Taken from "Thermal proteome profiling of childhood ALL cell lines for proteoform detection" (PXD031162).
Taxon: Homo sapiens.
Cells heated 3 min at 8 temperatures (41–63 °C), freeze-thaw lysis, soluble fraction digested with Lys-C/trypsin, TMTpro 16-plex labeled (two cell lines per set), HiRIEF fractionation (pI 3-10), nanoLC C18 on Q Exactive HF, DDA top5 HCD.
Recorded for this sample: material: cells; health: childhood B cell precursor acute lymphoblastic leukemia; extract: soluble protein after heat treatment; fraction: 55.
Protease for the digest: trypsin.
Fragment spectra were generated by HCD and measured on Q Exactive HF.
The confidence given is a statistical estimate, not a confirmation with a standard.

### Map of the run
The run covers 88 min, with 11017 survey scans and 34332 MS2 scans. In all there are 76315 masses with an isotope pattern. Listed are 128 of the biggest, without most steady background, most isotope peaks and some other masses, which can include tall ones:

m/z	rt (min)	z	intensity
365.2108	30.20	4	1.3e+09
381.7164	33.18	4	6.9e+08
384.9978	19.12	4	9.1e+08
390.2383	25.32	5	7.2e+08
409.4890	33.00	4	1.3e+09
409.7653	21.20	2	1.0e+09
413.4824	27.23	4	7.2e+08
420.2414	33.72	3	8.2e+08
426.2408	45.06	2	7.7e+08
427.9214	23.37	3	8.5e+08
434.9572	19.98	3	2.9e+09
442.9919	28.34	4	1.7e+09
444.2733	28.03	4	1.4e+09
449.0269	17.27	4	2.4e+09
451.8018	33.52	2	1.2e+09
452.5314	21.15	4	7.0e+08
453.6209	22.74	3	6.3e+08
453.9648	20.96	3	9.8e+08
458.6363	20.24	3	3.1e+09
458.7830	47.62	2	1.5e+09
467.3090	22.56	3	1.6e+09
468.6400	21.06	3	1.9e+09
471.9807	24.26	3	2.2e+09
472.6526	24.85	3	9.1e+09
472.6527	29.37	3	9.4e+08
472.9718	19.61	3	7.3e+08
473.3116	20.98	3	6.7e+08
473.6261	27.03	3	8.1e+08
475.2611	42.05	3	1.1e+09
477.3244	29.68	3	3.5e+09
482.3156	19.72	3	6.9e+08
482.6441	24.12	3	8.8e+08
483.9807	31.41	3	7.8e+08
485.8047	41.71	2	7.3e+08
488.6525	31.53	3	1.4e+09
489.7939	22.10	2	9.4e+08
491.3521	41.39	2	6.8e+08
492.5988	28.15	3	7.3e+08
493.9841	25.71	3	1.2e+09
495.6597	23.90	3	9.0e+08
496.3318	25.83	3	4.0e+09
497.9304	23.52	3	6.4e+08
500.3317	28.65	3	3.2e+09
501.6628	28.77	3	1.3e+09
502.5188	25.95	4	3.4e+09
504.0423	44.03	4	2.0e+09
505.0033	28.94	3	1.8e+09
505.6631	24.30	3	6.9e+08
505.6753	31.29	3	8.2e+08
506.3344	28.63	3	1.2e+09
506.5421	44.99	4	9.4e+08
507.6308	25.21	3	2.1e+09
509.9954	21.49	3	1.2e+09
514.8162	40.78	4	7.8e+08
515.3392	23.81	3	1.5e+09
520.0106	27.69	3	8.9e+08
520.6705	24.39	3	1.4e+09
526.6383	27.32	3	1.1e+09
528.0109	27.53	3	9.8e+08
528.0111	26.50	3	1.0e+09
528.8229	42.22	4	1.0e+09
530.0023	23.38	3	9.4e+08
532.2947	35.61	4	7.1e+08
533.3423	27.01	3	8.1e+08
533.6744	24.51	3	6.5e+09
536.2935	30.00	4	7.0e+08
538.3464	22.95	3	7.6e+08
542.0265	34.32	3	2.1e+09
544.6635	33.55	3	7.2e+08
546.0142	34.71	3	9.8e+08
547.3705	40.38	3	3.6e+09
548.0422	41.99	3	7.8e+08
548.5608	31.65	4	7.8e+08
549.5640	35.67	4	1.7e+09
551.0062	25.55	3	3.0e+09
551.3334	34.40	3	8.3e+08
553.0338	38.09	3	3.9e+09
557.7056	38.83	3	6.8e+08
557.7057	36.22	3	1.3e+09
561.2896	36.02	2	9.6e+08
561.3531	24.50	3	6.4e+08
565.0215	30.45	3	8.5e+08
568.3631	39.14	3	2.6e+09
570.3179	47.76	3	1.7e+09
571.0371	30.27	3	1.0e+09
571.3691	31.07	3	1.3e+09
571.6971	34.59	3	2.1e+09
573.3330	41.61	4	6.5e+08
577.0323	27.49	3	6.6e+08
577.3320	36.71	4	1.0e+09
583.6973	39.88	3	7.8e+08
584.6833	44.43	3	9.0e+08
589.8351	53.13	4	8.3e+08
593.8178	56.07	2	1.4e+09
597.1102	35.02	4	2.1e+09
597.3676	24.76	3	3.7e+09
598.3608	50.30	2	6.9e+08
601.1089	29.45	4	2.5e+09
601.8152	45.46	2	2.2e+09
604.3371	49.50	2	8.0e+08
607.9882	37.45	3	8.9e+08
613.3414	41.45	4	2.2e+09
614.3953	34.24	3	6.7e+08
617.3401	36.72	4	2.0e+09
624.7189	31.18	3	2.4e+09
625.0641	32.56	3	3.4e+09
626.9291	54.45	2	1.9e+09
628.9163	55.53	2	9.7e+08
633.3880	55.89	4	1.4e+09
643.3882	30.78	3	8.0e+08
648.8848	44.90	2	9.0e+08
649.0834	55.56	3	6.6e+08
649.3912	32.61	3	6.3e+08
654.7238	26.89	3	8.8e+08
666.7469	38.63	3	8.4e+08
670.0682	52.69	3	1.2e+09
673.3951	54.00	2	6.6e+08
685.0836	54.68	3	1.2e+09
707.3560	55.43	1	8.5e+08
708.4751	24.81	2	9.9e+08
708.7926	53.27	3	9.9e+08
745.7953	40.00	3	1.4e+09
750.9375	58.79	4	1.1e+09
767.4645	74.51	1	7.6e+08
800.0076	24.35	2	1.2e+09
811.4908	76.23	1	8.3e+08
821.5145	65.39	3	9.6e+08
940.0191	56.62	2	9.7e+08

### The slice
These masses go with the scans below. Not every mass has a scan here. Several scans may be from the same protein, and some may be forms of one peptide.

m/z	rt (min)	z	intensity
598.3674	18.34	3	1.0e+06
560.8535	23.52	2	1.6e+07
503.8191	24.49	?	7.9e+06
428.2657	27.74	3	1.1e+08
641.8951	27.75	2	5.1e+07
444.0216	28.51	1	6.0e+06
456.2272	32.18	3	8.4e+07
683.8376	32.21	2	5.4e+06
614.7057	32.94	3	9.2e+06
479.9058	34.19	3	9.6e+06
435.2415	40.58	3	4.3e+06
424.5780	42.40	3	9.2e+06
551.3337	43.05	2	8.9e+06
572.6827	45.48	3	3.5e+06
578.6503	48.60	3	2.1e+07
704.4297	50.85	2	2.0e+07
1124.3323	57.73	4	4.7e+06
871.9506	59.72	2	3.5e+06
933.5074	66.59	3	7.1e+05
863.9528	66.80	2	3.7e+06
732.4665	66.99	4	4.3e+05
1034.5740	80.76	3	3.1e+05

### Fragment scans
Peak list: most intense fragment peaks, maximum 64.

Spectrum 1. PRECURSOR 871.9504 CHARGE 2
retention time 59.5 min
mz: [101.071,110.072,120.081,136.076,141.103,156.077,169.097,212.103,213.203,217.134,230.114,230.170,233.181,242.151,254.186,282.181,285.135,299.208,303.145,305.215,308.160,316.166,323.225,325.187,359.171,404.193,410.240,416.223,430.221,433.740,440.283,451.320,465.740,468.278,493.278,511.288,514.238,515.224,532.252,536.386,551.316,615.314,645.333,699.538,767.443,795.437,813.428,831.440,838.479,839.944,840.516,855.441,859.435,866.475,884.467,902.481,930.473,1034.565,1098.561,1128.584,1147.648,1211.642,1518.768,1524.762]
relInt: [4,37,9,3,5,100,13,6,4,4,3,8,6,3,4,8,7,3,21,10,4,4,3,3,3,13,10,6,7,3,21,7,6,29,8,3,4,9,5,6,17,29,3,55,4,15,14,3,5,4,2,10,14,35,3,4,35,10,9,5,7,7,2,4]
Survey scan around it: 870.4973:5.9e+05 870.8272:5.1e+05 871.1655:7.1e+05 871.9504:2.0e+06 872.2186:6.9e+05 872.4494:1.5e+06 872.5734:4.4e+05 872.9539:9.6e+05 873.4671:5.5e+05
Top candidate: (tmtpro)-YM(ox)PFAPAIQTFH 0.99
Labelled peaks:
m/z 101.07: imm Q
m/z 110.07: imm H
m/z 120.08: imm F
m/z 136.08: imm Y
m/z 141.10: int(AP-CO)
m/z 156.08: y1
m/z 169.10: int(AP)
m/z 212.10: int(QT-H2O)
m/z 230.11: int(QT)
m/z 242.15: int(IQ)
m/z 282.18: int(PAI)
m/z 285.14: y2-H2O
m/z 303.15: y2
m/z 305.22: cleaved tag
m/z 316.17: int(PFA)
m/z 404.19: y3
m/z 410.24: int(PAIQ)
m/z 440.28: a1
m/z 468.28: b1
m/z 511.29: int(PAIQT)
m/z 514.24: y4-H2O
m/z 515.22: y4-NH3
m/z 532.25: y4
m/z 551.32: b2-CH4SO
m/z 615.31: b2
m/z 645.33: y5
m/z 795.44: b4-CH4SO
m/z 813.43: y7
m/z 831.44: a4
m/z 859.44: b4
m/z 866.48: b5-CH4SO
m/z 884.47: y8
m/z 902.48: a5
m/z 930.47: b5
m/z 1034.57: b7-CH4SO
m/z 1098.56: b7
m/z 1128.58: y10
m/z 1147.65: b8-CH4SO
m/z 1211.64: b8

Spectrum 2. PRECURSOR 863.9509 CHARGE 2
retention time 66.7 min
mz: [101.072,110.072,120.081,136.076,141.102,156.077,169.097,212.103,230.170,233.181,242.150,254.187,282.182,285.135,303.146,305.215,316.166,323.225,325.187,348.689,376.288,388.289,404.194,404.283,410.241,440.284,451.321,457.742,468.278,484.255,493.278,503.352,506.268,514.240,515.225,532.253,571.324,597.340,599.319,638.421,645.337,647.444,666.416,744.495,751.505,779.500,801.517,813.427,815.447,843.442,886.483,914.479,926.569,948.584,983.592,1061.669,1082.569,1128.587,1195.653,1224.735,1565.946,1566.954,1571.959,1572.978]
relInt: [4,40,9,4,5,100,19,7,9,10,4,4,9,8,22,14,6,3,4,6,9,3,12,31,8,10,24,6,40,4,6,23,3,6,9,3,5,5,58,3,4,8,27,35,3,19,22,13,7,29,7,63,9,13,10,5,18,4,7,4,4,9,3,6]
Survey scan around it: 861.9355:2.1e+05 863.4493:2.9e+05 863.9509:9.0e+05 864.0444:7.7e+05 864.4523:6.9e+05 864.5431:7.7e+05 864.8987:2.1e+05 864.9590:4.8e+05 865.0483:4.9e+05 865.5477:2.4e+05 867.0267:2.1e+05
Relative to scan 1, the neutral mass is about 16.00 Da lighter. The peaks in common include scan 1's b1, y1, y2, y3, y4, y5, y7 and y10. Moved by the same mass: that scan's b2 to 599.32, b4 to 843.44, b5 to 914.48, b7 to 1082.57, b8 to 1195.65.
Top candidate: (tmtpro)-YMPFAPAIQTFH 0.99
Labelled peaks:
m/z 101.07: imm Q
m/z 110.07: imm H
m/z 120.08: imm F
m/z 136.08: imm Y
m/z 141.10: int(AP-CO)
m/z 156.08: y1
m/z 169.10: int(AP)
m/z 242.15: int(IQ)
m/z 282.18: int(PAI)
m/z 285.14: y2-H2O
m/z 303.15: y2
m/z 305.22: cleaved tag
m/z 316.17: int(PFA)
m/z 404.19: y3
m/z 410.24: int(PAIQ)
m/z 440.28: a1
m/z 468.28: b1
m/z 484.26: int(PFAPA)
m/z 514.24: y4-H2O
m/z 515.23: y4-NH3
m/z 532.25: y4
m/z 571.32: a2
m/z 597.34: int(PFAPAI)
m/z 599.32: b2
m/z 645.34: y5
m/z 813.43: y7
m/z 815.45: a4
m/z 843.44: b4
m/z 886.48: a5
m/z 914.48: b5
m/z 1082.57: b7
m/z 1128.59: y10
m/z 1195.65: b8

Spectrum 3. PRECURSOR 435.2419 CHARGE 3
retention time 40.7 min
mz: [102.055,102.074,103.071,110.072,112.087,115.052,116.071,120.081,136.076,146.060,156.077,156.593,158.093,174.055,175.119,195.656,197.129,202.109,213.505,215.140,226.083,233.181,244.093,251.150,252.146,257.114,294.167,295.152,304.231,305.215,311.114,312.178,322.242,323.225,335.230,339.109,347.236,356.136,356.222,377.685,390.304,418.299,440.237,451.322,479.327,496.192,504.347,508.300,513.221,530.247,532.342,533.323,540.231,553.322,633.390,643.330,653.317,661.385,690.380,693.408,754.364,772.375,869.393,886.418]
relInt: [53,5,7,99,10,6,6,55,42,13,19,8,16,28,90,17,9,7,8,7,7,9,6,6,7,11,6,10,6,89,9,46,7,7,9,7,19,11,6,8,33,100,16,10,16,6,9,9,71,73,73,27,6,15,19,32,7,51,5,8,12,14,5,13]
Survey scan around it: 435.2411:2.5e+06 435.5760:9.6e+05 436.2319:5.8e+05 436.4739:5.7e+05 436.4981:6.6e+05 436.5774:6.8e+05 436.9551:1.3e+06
Top candidate: (tmtpro)-LNEIW(diox)HR 0.90
Labelled peaks:
m/z 102.06: imm E
m/z 110.07: imm H
m/z 112.09: imm R-NH3
m/z 156.59: y2(2+)
m/z 158.09: y1-NH3
m/z 175.12: y1
m/z 226.08: int(NE-H2O)
m/z 244.09: int(NE)
m/z 257.11: y3-NH3(2+)
m/z 294.17: y2-H2O
m/z 295.15: y2-NH3
m/z 305.22: cleaved tag
m/z 312.18: y2
m/z 356.14: int(W(diox)H)
m/z 377.69: y5-H2O(2+)
m/z 390.30: a1
m/z 418.30: b1
m/z 504.35: a2
m/z 513.22: y3-NH3
m/z 530.25: y3
m/z 532.34: b2
m/z 633.39: a3
m/z 643.33: y4
m/z 661.39: b3
m/z 754.36: y5-H2O
m/z 772.38: y5
m/z 869.39: y6-NH3
m/z 886.42: y6

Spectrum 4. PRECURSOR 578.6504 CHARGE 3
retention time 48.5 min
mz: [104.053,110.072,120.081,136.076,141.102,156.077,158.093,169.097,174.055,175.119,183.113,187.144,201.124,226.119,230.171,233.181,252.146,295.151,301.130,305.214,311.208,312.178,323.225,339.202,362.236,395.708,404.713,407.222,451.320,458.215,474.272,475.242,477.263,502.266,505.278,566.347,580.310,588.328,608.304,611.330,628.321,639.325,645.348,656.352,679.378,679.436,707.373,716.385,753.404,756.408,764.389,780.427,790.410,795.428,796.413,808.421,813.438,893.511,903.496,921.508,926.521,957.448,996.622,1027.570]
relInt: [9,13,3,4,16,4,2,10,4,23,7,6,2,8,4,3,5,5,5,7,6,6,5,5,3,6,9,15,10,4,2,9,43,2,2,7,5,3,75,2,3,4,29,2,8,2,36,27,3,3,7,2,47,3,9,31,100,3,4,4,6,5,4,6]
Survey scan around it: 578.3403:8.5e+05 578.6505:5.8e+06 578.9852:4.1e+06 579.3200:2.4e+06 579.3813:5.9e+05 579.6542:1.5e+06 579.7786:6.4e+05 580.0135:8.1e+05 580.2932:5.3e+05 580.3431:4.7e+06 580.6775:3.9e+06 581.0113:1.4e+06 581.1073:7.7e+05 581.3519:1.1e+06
Top candidate: (tmtpro)-GDMVTLPAGIYHR 0.99
Labelled peaks:
m/z 104.05: imm M
m/z 110.07: imm H
m/z 136.08: imm Y
m/z 141.10: int(PA-CO)
m/z 158.09: y1-NH3
m/z 169.10: int(PA)
m/z 175.12: y1
m/z 183.11: int(VT-H2O)
m/z 201.12: int(VT)
m/z 226.12: int(PAG)
m/z 295.15: y2-NH3
m/z 301.13: int(YH)
m/z 305.21: cleaved tag
m/z 312.18: y2
m/z 339.20: int(LPAG)
m/z 362.24: b1
m/z 407.22: y7(2+)
m/z 458.22: y3-NH3
m/z 475.24: y3
m/z 477.26: b2
m/z 502.27: int(PAGIY)
m/z 505.28: y9-H2O(2+)
m/z 580.31: a3
m/z 588.33: y4
m/z 608.30: b3
m/z 628.32: y5-NH3
m/z 639.33: int(PAGIYH)
m/z 645.35: y5
m/z 679.38: a4
m/z 707.37: b4
m/z 716.39: y6
m/z 780.43: a5
m/z 790.41: b5-H2O
m/z 796.41: y7-NH3
m/z 808.42: b5
m/z 813.44: y7
m/z 893.51: a6
m/z 903.50: b6-H2O
m/z 921.51: b6
m/z 926.52: y8
m/z 1027.57: y9

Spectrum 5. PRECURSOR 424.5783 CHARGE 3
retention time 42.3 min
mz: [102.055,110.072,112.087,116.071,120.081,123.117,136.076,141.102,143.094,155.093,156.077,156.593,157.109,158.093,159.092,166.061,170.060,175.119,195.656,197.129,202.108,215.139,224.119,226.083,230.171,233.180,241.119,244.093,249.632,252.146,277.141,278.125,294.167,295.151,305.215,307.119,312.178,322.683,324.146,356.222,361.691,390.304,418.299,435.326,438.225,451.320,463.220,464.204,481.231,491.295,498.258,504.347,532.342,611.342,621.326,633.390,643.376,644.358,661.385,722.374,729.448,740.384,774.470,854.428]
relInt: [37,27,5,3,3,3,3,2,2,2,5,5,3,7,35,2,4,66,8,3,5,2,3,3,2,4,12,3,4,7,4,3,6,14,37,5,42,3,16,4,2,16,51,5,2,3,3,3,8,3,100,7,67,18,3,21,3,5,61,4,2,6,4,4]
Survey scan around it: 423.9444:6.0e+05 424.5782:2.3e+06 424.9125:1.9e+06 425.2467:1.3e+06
Against scan 3, the neutral mass is about 31.99 Da lighter. Shared peaks include that scan's b1, b2, b3, y1, y2 and y2(2+). Shifted by that mass: that scan's y3 to 498.26, y4 to 611.34, y5 to 740.38, y6 to 854.43.
Top candidate: (tmtpro)-LNEIWHR 0.99
Labelled peaks:
m/z 102.06: imm E
m/z 110.07: imm H
m/z 112.09: imm R-NH3
m/z 156.59: y2(2+)
m/z 157.11: y1-H2O
m/z 158.09: y1-NH3
m/z 159.09: imm W
m/z 175.12: y1
m/z 226.08: int(NE-H2O)
m/z 241.12: y3-NH3(2+)
m/z 244.09: int(NE)
m/z 249.63: y3(2+)
m/z 294.17: y2-H2O
m/z 295.15: y2-NH3
m/z 305.22: cleaved tag
m/z 312.18: y2
m/z 324.15: int(WH)
m/z 361.69: y5-H2O(2+)
m/z 390.30: a1
m/z 418.30: b1
m/z 481.23: y3-NH3
m/z 498.26: y3
m/z 504.35: a2
m/z 532.34: b2
m/z 611.34: y4
m/z 633.39: a3
m/z 643.38: b3-H2O
m/z 644.36: b3-NH3
m/z 661.39: b3
m/z 722.37: y5-H2O
m/z 740.38: y5
m/z 774.47: b4
m/z 854.43: y6

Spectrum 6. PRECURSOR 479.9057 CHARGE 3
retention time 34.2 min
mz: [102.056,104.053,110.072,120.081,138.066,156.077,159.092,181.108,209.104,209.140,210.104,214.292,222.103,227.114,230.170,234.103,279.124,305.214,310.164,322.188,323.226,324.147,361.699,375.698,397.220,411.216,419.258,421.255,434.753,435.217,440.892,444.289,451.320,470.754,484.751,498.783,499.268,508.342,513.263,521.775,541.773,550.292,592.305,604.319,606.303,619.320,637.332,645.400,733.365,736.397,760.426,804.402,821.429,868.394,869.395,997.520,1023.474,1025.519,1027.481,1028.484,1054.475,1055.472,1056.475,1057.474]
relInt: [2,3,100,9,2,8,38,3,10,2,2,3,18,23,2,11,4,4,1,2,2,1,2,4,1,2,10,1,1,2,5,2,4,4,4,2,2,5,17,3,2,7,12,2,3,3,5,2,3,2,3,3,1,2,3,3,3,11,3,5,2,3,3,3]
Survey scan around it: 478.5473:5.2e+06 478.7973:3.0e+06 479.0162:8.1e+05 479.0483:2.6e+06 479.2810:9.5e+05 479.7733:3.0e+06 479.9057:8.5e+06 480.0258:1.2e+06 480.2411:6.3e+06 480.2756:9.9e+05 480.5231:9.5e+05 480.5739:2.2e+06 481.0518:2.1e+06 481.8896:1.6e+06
Top candidate: (tmtpro)-RC(cam)EAFGWHA 0.95
Labelled peaks:
m/z 102.06: imm E
m/z 110.07: imm H
m/z 120.08: imm F
m/z 159.09: imm W
m/z 209.10: y2-H2O
m/z 227.11: y2
m/z 305.21: cleaved tag
m/z 324.15: int(WH)
m/z 375.70: b3(2+)
m/z 411.22: b4(2+)
m/z 484.75: b5(2+)
m/z 513.26: b6(2+)
m/z 604.32: b2-NH3
m/z 606.30: b7(2+)
m/z 733.37: b3-NH3
m/z 804.40: b4-NH3
m/z 821.43: b4
m/z 997.52: a6
m/z 1025.52: b6

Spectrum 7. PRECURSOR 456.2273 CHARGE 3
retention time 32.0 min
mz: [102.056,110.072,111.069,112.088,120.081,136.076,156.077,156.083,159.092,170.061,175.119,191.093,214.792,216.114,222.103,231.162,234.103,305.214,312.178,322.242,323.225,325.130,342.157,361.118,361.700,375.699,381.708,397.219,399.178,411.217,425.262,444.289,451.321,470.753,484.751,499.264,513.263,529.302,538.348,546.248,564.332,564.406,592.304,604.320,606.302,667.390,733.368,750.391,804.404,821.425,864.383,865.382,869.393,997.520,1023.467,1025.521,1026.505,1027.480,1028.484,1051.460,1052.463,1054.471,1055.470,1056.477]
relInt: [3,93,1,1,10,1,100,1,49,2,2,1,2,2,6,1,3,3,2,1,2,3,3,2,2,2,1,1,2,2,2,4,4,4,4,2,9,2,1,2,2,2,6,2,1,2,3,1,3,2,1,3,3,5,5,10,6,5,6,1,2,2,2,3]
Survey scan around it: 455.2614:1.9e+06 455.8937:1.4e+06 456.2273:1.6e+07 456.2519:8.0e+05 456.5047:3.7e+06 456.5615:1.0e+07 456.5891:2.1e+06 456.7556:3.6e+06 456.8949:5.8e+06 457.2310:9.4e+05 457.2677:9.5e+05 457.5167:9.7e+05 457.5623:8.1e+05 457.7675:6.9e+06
Against scan 6, this peptide measures about 71.04 Da lighter. The peaks in common include that scan's b3(2+), b4, b4(2+), b5(2+), b6, b6(2+) and b7(2+). Shifted by that mass: that scan's y2 to 156.08 (y1 here).
Top candidate: (tmtpro)-RC(cam)EAFGWH 0.99
Labelled peaks:
m/z 102.06: imm E
m/z 110.07: imm H
m/z 112.09: imm R-NH3
m/z 120.08: imm F
m/z 156.08: y1
m/z 159.09: imm W
m/z 231.16: b1(2+)
m/z 305.21: cleaved tag
m/z 342.16: y2
m/z 361.12: int(C(cam)EA)
m/z 375.70: b3(2+)
m/z 399.18: y3
m/z 411.22: b4(2+)
m/z 484.75: b5(2+)
m/z 513.26: b6(2+)
m/z 546.25: y4
m/z 604.32: b2-NH3
m/z 606.30: b7(2+)
m/z 733.37: b3-NH3
m/z 750.39: b3
m/z 804.40: b4-NH3
m/z 821.43: b4
m/z 997.52: a6
m/z 1025.52: b6

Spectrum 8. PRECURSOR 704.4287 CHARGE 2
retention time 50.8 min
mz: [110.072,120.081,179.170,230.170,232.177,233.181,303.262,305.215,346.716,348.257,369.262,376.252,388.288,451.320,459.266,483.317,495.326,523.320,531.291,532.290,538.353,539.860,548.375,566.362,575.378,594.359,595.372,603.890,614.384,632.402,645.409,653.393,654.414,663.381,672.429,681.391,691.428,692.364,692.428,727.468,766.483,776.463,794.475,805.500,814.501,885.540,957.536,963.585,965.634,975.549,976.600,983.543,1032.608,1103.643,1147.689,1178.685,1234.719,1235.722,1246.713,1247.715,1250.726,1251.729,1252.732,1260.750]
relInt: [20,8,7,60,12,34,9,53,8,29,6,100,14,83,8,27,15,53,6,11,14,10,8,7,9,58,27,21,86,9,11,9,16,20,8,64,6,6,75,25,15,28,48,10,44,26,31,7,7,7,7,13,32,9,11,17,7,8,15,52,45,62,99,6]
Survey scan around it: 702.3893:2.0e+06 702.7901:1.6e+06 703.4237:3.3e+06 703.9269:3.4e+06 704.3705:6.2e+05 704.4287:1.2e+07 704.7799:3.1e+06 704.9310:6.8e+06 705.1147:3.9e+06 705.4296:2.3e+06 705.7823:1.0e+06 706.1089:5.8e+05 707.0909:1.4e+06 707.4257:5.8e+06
Top candidate: (tmtpro)-AFASIYK(tmtpro) 0.99
Labelled peaks:
m/z 120.08: imm F
m/z 305.22: cleaved tag
m/z 348.26: a1
m/z 376.25: b1
m/z 451.32: y1
m/z 495.33: a2
m/z 523.32: b2
m/z 566.36: a3
m/z 594.36: b3
m/z 614.38: y2
m/z 653.39: a4
m/z 663.38: b4-H2O
m/z 681.39: b4
m/z 727.47: y3
m/z 766.48: a5
m/z 776.46: b5-H2O
m/z 794.48: b5
m/z 814.50: y4
m/z 885.54: y5
m/z 957.54: b6
m/z 1032.61: y6

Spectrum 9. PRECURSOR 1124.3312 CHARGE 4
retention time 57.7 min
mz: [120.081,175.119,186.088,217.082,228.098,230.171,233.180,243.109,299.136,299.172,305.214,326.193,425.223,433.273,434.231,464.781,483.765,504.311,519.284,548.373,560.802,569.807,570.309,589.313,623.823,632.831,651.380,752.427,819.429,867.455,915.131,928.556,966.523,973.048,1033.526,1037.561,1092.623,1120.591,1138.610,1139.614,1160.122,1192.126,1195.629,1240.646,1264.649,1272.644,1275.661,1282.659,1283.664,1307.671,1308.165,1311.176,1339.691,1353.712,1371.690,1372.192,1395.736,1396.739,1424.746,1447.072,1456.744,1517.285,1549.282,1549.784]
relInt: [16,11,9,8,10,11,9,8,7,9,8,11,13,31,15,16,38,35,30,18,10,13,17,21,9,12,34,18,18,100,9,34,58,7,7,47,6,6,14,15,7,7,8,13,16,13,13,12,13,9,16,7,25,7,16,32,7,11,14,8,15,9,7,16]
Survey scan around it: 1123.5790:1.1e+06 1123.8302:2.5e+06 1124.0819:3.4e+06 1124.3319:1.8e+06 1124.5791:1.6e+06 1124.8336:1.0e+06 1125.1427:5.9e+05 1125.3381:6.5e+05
Top candidate: (tmtpro)-QAFTDVATGSLGQGLGAAC(cam)GM(ox)AYTGK(tmtpro)YFDK(tmtpro)ASYR selected as M+3 0.90
Labelled peaks:
m/z 120.08: imm F
m/z 175.12: y1
m/z 186.09: int(GQ)
m/z 217.08: int(TD)
m/z 243.11: int(GQG)
m/z 299.17: int(LGQ)
m/z 305.21: cleaved tag
m/z 433.27: b1
m/z 464.78: y5(2+)
m/z 504.31: b2
m/z 651.38: b3
m/z 752.43: b4
m/z 867.46: b5
m/z 928.56: y5
m/z 966.52: b6
m/z 1037.56: b7
m/z 1120.59: b8-H2O
m/z 1138.61: b8
m/z 1139.61: b8 M+1
m/z 1195.63: b9
m/z 1264.65: b10-H2O
m/z 1282.66: b10
m/z 1283.66: b10 M+1
m/z 1353.71: y8
m/z 1395.74: b11
m/z 1396.74: b11 M+1

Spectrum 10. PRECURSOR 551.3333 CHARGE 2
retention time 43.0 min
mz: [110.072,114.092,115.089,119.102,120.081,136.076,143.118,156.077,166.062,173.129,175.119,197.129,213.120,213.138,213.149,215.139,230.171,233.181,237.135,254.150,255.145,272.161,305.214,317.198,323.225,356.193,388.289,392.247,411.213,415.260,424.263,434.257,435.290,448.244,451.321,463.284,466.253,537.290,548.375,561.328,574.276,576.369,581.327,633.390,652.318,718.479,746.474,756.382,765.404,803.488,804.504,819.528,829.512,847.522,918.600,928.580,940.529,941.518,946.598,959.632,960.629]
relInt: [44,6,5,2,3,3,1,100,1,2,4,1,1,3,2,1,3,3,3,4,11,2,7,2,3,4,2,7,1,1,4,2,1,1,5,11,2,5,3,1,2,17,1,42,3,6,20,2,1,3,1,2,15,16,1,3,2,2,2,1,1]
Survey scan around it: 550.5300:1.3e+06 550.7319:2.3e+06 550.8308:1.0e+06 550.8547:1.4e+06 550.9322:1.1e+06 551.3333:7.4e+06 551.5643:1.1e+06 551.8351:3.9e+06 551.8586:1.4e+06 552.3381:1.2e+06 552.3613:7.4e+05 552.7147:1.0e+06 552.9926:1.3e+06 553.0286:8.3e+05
Top candidate: (tmtpro)-SALGITVH 0.99
Labelled peaks:
m/z 110.07: imm H
m/z 156.08: y1
m/z 197.13: int(IT-H2O)
m/z 215.14: int(IT)
m/z 237.14: y2-H2O
m/z 254.15: int(GIT-H2O)
m/z 255.15: y2
m/z 272.16: int(GIT)
m/z 305.21: cleaved tag
m/z 356.19: y3
m/z 392.25: b1
m/z 435.29: a2
m/z 463.28: b2
m/z 548.38: a3
m/z 576.37: b3
m/z 633.39: b4
m/z 718.48: a5
m/z 746.47: b5
m/z 819.53: a6
m/z 829.51: b6-H2O
m/z 847.52: b6
m/z 918.60: a7
m/z 928.58: b7-H2O
m/z 946.60: b7

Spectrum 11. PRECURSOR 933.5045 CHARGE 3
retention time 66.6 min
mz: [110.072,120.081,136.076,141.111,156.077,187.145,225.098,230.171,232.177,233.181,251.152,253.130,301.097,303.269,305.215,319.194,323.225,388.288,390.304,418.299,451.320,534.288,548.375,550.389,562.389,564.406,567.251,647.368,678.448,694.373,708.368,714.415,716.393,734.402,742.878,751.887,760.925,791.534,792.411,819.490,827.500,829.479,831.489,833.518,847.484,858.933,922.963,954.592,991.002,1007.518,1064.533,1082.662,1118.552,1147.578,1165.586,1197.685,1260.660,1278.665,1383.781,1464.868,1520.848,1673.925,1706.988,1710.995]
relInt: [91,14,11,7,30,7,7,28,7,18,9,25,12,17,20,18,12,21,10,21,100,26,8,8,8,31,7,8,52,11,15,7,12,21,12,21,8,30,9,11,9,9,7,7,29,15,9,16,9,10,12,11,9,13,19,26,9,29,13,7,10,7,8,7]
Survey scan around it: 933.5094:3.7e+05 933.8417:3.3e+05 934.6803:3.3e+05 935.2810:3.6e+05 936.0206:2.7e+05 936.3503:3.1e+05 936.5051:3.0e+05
Top candidate: (tmtpro)-NDLSIC(cam)GTLHSVDQYLNIK(tmtpro) 0.99
Labelled peaks:
m/z 110.07: imm H
m/z 136.08: imm Y
m/z 225.10: int(HS)
m/z 251.15: int(LH)
m/z 305.22: cleaved tag
m/z 451.32: y1
m/z 534.29: b2
m/z 564.41: y2
m/z 647.37: b3
m/z 678.45: y3
m/z 708.37: b10(2+)
m/z 716.39: b4-H2O
m/z 734.40: b4
m/z 742.88: b11-H2O(2+)
m/z 751.89: b11(2+)
m/z 760.93: y10(2+)
m/z 791.53: y4
m/z 792.41: b12-H2O(2+)
m/z 819.49: a5
m/z 829.48: b5-H2O
m/z 847.48: b5
m/z 858.93: b13(2+)
m/z 922.96: b14(2+)
m/z 954.59: y5
m/z 1007.52: b6
m/z 1064.53: b7
m/z 1082.66: y6
m/z 1147.58: b8-H2O
m/z 1165.59: b8
m/z 1197.69: y7
m/z 1260.66: b9-H2O
m/z 1278.67: b9
m/z 1383.78: y9
m/z 1520.85: y10

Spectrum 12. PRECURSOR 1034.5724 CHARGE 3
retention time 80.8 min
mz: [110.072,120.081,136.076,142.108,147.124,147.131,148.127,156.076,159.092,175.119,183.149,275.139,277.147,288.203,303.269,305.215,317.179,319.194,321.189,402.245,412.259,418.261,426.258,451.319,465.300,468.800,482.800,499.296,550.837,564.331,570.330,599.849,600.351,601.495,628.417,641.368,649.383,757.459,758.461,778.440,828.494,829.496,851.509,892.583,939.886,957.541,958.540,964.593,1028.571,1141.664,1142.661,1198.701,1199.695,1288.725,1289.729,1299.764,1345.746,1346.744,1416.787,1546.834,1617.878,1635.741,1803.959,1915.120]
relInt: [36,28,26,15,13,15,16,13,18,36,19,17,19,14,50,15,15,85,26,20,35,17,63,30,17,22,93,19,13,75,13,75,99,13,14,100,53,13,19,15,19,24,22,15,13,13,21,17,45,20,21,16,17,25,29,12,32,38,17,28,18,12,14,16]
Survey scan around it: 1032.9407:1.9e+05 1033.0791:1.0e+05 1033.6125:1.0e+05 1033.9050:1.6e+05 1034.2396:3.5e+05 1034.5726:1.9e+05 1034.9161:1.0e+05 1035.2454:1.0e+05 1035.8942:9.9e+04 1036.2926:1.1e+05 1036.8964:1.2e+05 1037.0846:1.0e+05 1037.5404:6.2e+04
Top candidate: (tmtpro)-GHAAPILYAVWAEAGFLAEAELLNLR selected as M+2 0.99
Labelled peaks:
m/z 110.07: imm H
m/z 120.08: imm F
m/z 136.08: imm Y
m/z 159.09: imm W
m/z 175.12: y1
m/z 288.20: y2
m/z 305.22: cleaved tag
m/z 321.19: b4(2+)
m/z 402.25: y3
m/z 426.26: b6(2+)
m/z 482.80: b7(2+)
m/z 499.30: b2
m/z 564.33: b8(2+)
m/z 570.33: b3
m/z 599.85: b9(2+)
m/z 600.35: b9(2+) M+1
m/z 628.42: y5
m/z 641.37: b4
m/z 649.38: b10(2+)
m/z 757.46: y6
m/z 758.46: y6 M+1
m/z 828.49: y7
m/z 829.50: y7 M+1
m/z 851.51: b6
m/z 957.54: y8
m/z 958.54: y8 M+1
m/z 964.59: b7
m/z 1028.57: y9
m/z 1141.66: y10
m/z 1142.66: y10 M+1
m/z 1198.70: b9
m/z 1199.70: b9 M+1
m/z 1288.73: y11
m/z 1289.73: y11 M+1
m/z 1345.75: y12
m/z 1346.74: y12 M+1
m/z 1416.79: y13

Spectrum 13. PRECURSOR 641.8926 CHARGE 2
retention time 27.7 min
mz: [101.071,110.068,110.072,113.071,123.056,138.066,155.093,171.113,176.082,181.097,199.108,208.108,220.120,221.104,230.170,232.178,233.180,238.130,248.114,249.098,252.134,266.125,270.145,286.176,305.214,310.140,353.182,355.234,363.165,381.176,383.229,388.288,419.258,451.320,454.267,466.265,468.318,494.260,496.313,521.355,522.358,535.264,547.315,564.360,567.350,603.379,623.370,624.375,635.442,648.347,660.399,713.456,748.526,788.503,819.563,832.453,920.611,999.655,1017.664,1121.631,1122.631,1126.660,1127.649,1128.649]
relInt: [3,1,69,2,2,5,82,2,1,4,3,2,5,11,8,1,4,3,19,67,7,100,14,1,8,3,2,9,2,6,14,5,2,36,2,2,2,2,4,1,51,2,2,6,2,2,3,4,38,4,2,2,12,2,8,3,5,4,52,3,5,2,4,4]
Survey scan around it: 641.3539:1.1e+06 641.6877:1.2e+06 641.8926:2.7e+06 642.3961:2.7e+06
Top candidate: HQPTAIIAK(tmtpro) 0.99
Labelled peaks:
m/z 101.07: imm Q
m/z 110.07: imm H
m/z 171.11: int(PT-CO)
m/z 181.10: int(PT-H2O)
m/z 199.11: int(PT)
m/z 238.13: a2
m/z 248.11: b2-H2O
m/z 249.10: b2-NH3
m/z 252.13: int(PTA-H2O)
m/z 266.13: b2
m/z 270.15: int(PTA)
m/z 286.18: int(TAI)
m/z 305.21: cleaved tag
m/z 383.23: int(PTAI)
m/z 451.32: y1
m/z 496.31: int(PTAII)
m/z 522.36: y2
m/z 535.26: b5
m/z 564.36: y8-H2O(2+)
m/z 567.35: int(PTAIIA)
m/z 635.44: y3
m/z 648.35: b6
m/z 748.53: y4
m/z 819.56: y5
m/z 920.61: y6
m/z 999.66: y7-H2O
m/z 1017.66: y7

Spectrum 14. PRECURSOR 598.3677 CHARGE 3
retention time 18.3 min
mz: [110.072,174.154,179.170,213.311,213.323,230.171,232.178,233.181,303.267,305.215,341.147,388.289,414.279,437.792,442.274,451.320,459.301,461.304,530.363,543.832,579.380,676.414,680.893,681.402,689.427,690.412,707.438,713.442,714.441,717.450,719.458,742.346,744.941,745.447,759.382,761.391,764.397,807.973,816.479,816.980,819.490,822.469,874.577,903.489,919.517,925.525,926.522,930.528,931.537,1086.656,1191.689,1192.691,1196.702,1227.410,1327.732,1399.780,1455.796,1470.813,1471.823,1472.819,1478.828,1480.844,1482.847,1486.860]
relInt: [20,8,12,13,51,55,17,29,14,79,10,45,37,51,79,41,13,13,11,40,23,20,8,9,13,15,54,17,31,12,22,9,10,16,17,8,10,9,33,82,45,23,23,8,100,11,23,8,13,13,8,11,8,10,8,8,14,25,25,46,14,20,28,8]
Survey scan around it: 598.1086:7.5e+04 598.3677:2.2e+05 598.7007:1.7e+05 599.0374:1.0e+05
Top candidate: (tmtpro)-HK(tmtpro)PDQQK(tmtpro) 0.99
Labelled peaks:
m/z 110.07: imm H
m/z 305.22: cleaved tag
m/z 341.15: int(PDQ)
m/z 414.28: a1
m/z 437.79: b2(2+)
m/z 442.27: b1
m/z 451.32: y1
m/z 543.83: b4(2+)
m/z 579.38: y2
m/z 676.41: y6(2+)
m/z 689.43: y3-H2O
m/z 690.41: y3-NH3
m/z 707.44: y3
m/z 822.47: y4
m/z 874.58: b2
m/z 919.52: y5
m/z 1086.66: b4
m/z 1196.70: b5-H2O

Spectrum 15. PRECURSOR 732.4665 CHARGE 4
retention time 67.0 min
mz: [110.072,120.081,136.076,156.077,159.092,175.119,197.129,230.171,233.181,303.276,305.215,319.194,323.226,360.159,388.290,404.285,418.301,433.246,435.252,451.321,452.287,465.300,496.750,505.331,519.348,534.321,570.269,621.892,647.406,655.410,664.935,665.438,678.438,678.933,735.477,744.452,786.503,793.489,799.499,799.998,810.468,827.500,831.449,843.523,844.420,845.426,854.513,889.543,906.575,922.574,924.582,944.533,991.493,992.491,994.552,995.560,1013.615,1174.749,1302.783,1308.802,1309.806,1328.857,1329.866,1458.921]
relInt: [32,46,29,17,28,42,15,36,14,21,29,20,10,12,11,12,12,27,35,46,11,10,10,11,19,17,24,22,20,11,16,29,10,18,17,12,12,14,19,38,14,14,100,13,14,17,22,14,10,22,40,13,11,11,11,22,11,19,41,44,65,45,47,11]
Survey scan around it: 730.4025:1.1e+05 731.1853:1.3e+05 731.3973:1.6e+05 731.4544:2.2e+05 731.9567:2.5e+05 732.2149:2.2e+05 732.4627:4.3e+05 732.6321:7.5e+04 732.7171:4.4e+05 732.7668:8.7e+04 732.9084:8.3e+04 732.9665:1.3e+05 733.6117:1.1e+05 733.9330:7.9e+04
Top candidate: (tmtpro)-TLQYK(tmtpro)LLEPVLLLGK(tmtpro)ER selected as M+1 0.98
Labelled peaks:
m/z 136.08: imm Y
m/z 175.12: y1
m/z 305.22: cleaved tag
m/z 519.35: b2
m/z 621.89: b5(2+)
m/z 647.41: b3
m/z 664.94: y9(2+)
m/z 665.44: y9(2+) M+1
m/z 678.44: b6(2+)
m/z 793.49: y4
m/z 799.50: b8(2+)
m/z 800.00: b8(2+) M+1
m/z 810.47: b4
m/z 889.54: y5-NH3
m/z 906.58: y5
m/z 1328.86: y9
m/z 1329.87: y9 M+1

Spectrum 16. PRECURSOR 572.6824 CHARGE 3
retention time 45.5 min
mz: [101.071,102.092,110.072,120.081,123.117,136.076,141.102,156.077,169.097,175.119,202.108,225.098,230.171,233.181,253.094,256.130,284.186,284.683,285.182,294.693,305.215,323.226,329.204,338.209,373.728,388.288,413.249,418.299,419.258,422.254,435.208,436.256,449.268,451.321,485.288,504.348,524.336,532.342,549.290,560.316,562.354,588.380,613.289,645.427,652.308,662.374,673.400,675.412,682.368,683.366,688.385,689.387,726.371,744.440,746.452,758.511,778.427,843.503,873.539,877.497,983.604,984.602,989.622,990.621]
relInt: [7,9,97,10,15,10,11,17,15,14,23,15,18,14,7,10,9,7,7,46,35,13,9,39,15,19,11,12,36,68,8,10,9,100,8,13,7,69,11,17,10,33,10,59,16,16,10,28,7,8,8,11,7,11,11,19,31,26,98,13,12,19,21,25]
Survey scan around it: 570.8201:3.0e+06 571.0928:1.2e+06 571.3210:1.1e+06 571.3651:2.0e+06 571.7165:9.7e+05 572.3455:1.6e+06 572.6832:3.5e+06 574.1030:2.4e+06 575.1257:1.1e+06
Top candidate: (tmtpro)-NLLLDPASHK(tmtpro) 0.99
Labelled peaks:
m/z 110.07: imm H
m/z 141.10: int(PA-CO)
m/z 169.10: int(PA)
m/z 225.10: int(SH)
m/z 256.13: int(PAS)
m/z 294.69: y2(2+)
m/z 305.22: cleaved tag
m/z 329.20: y3-H2O(2+)
m/z 338.21: y3(2+)
m/z 373.73: y4(2+)
m/z 413.25: y5-H2O(2+)
m/z 419.26: b1
m/z 422.25: y5(2+)
m/z 451.32: y1
m/z 504.35: a2
m/z 532.34: b2
m/z 588.38: y2
m/z 645.43: b3
m/z 675.41: y3
m/z 746.45: y4
m/z 758.51: b4
m/z 843.50: y5
m/z 873.54: b5

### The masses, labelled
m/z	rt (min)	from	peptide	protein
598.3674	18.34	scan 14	(tmtpro)-HK(tmtpro)PDQQK(tmtpro)	TKT
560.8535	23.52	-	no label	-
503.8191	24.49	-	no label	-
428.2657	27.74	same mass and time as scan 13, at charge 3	HQPTAIIAK(tmtpro)	TKT
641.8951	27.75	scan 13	HQPTAIIAK(tmtpro)	TKT
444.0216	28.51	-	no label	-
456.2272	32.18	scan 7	(tmtpro)-RC(cam)EAFGWH	TKT
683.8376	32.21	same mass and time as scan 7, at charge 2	(tmtpro)-RC(cam)EAFGWH	TKT
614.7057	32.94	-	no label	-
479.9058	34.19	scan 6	(tmtpro)-RC(cam)EAFGWHA	TKT
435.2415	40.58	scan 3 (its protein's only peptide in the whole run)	(tmtpro)-LNEIW(diox)HR	CHD3 (rests on one peptide)
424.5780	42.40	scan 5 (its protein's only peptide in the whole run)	(tmtpro)-LNEIWHR	CHD3 (rests on one peptide)
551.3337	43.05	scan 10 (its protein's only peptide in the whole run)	(tmtpro)-SALGITVH	KEAP1 (rests on one peptide)
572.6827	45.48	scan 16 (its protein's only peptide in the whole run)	(tmtpro)-NLLLDPASHK(tmtpro)	MAP1S (rests on one peptide)
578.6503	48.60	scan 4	(tmtpro)-GDMVTLPAGIYHR	ADI1
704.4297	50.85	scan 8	(tmtpro)-AFASIYK(tmtpro)	TKT
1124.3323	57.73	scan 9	(tmtpro)-QAFTDVATGSLGQGLGAAC(cam)GM(ox)AYTGK(tmtpro)YFDK(tmtpro)ASYR selected as M+3	TKT
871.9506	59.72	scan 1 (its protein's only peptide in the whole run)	(tmtpro)-YM(ox)PFAPAIQTFH	UBA7 (rests on one peptide)
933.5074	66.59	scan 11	(tmtpro)-NDLSIC(cam)GTLHSVDQYLNIK(tmtpro)	LSM2
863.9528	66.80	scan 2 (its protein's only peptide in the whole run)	(tmtpro)-YMPFAPAIQTFH	UBA7 (rests on one peptide)
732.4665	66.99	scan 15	(tmtpro)-TLQYK(tmtpro)LLEPVLLLGK(tmtpro)ER selected as M+1	RPS16
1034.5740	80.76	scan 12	(tmtpro)-GHAAPILYAVWAEAGFLAEAELLNLR selected as M+2	TKT

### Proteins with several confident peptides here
- Scans 6, 7, 8, 9, 12, 13 and 14: 7 peptides of Transketolase (TKT, P29401). These scans cover residues 5-11, 76-101, 115-148, 168-174, 205-213 and 233-241 of its 623 residues.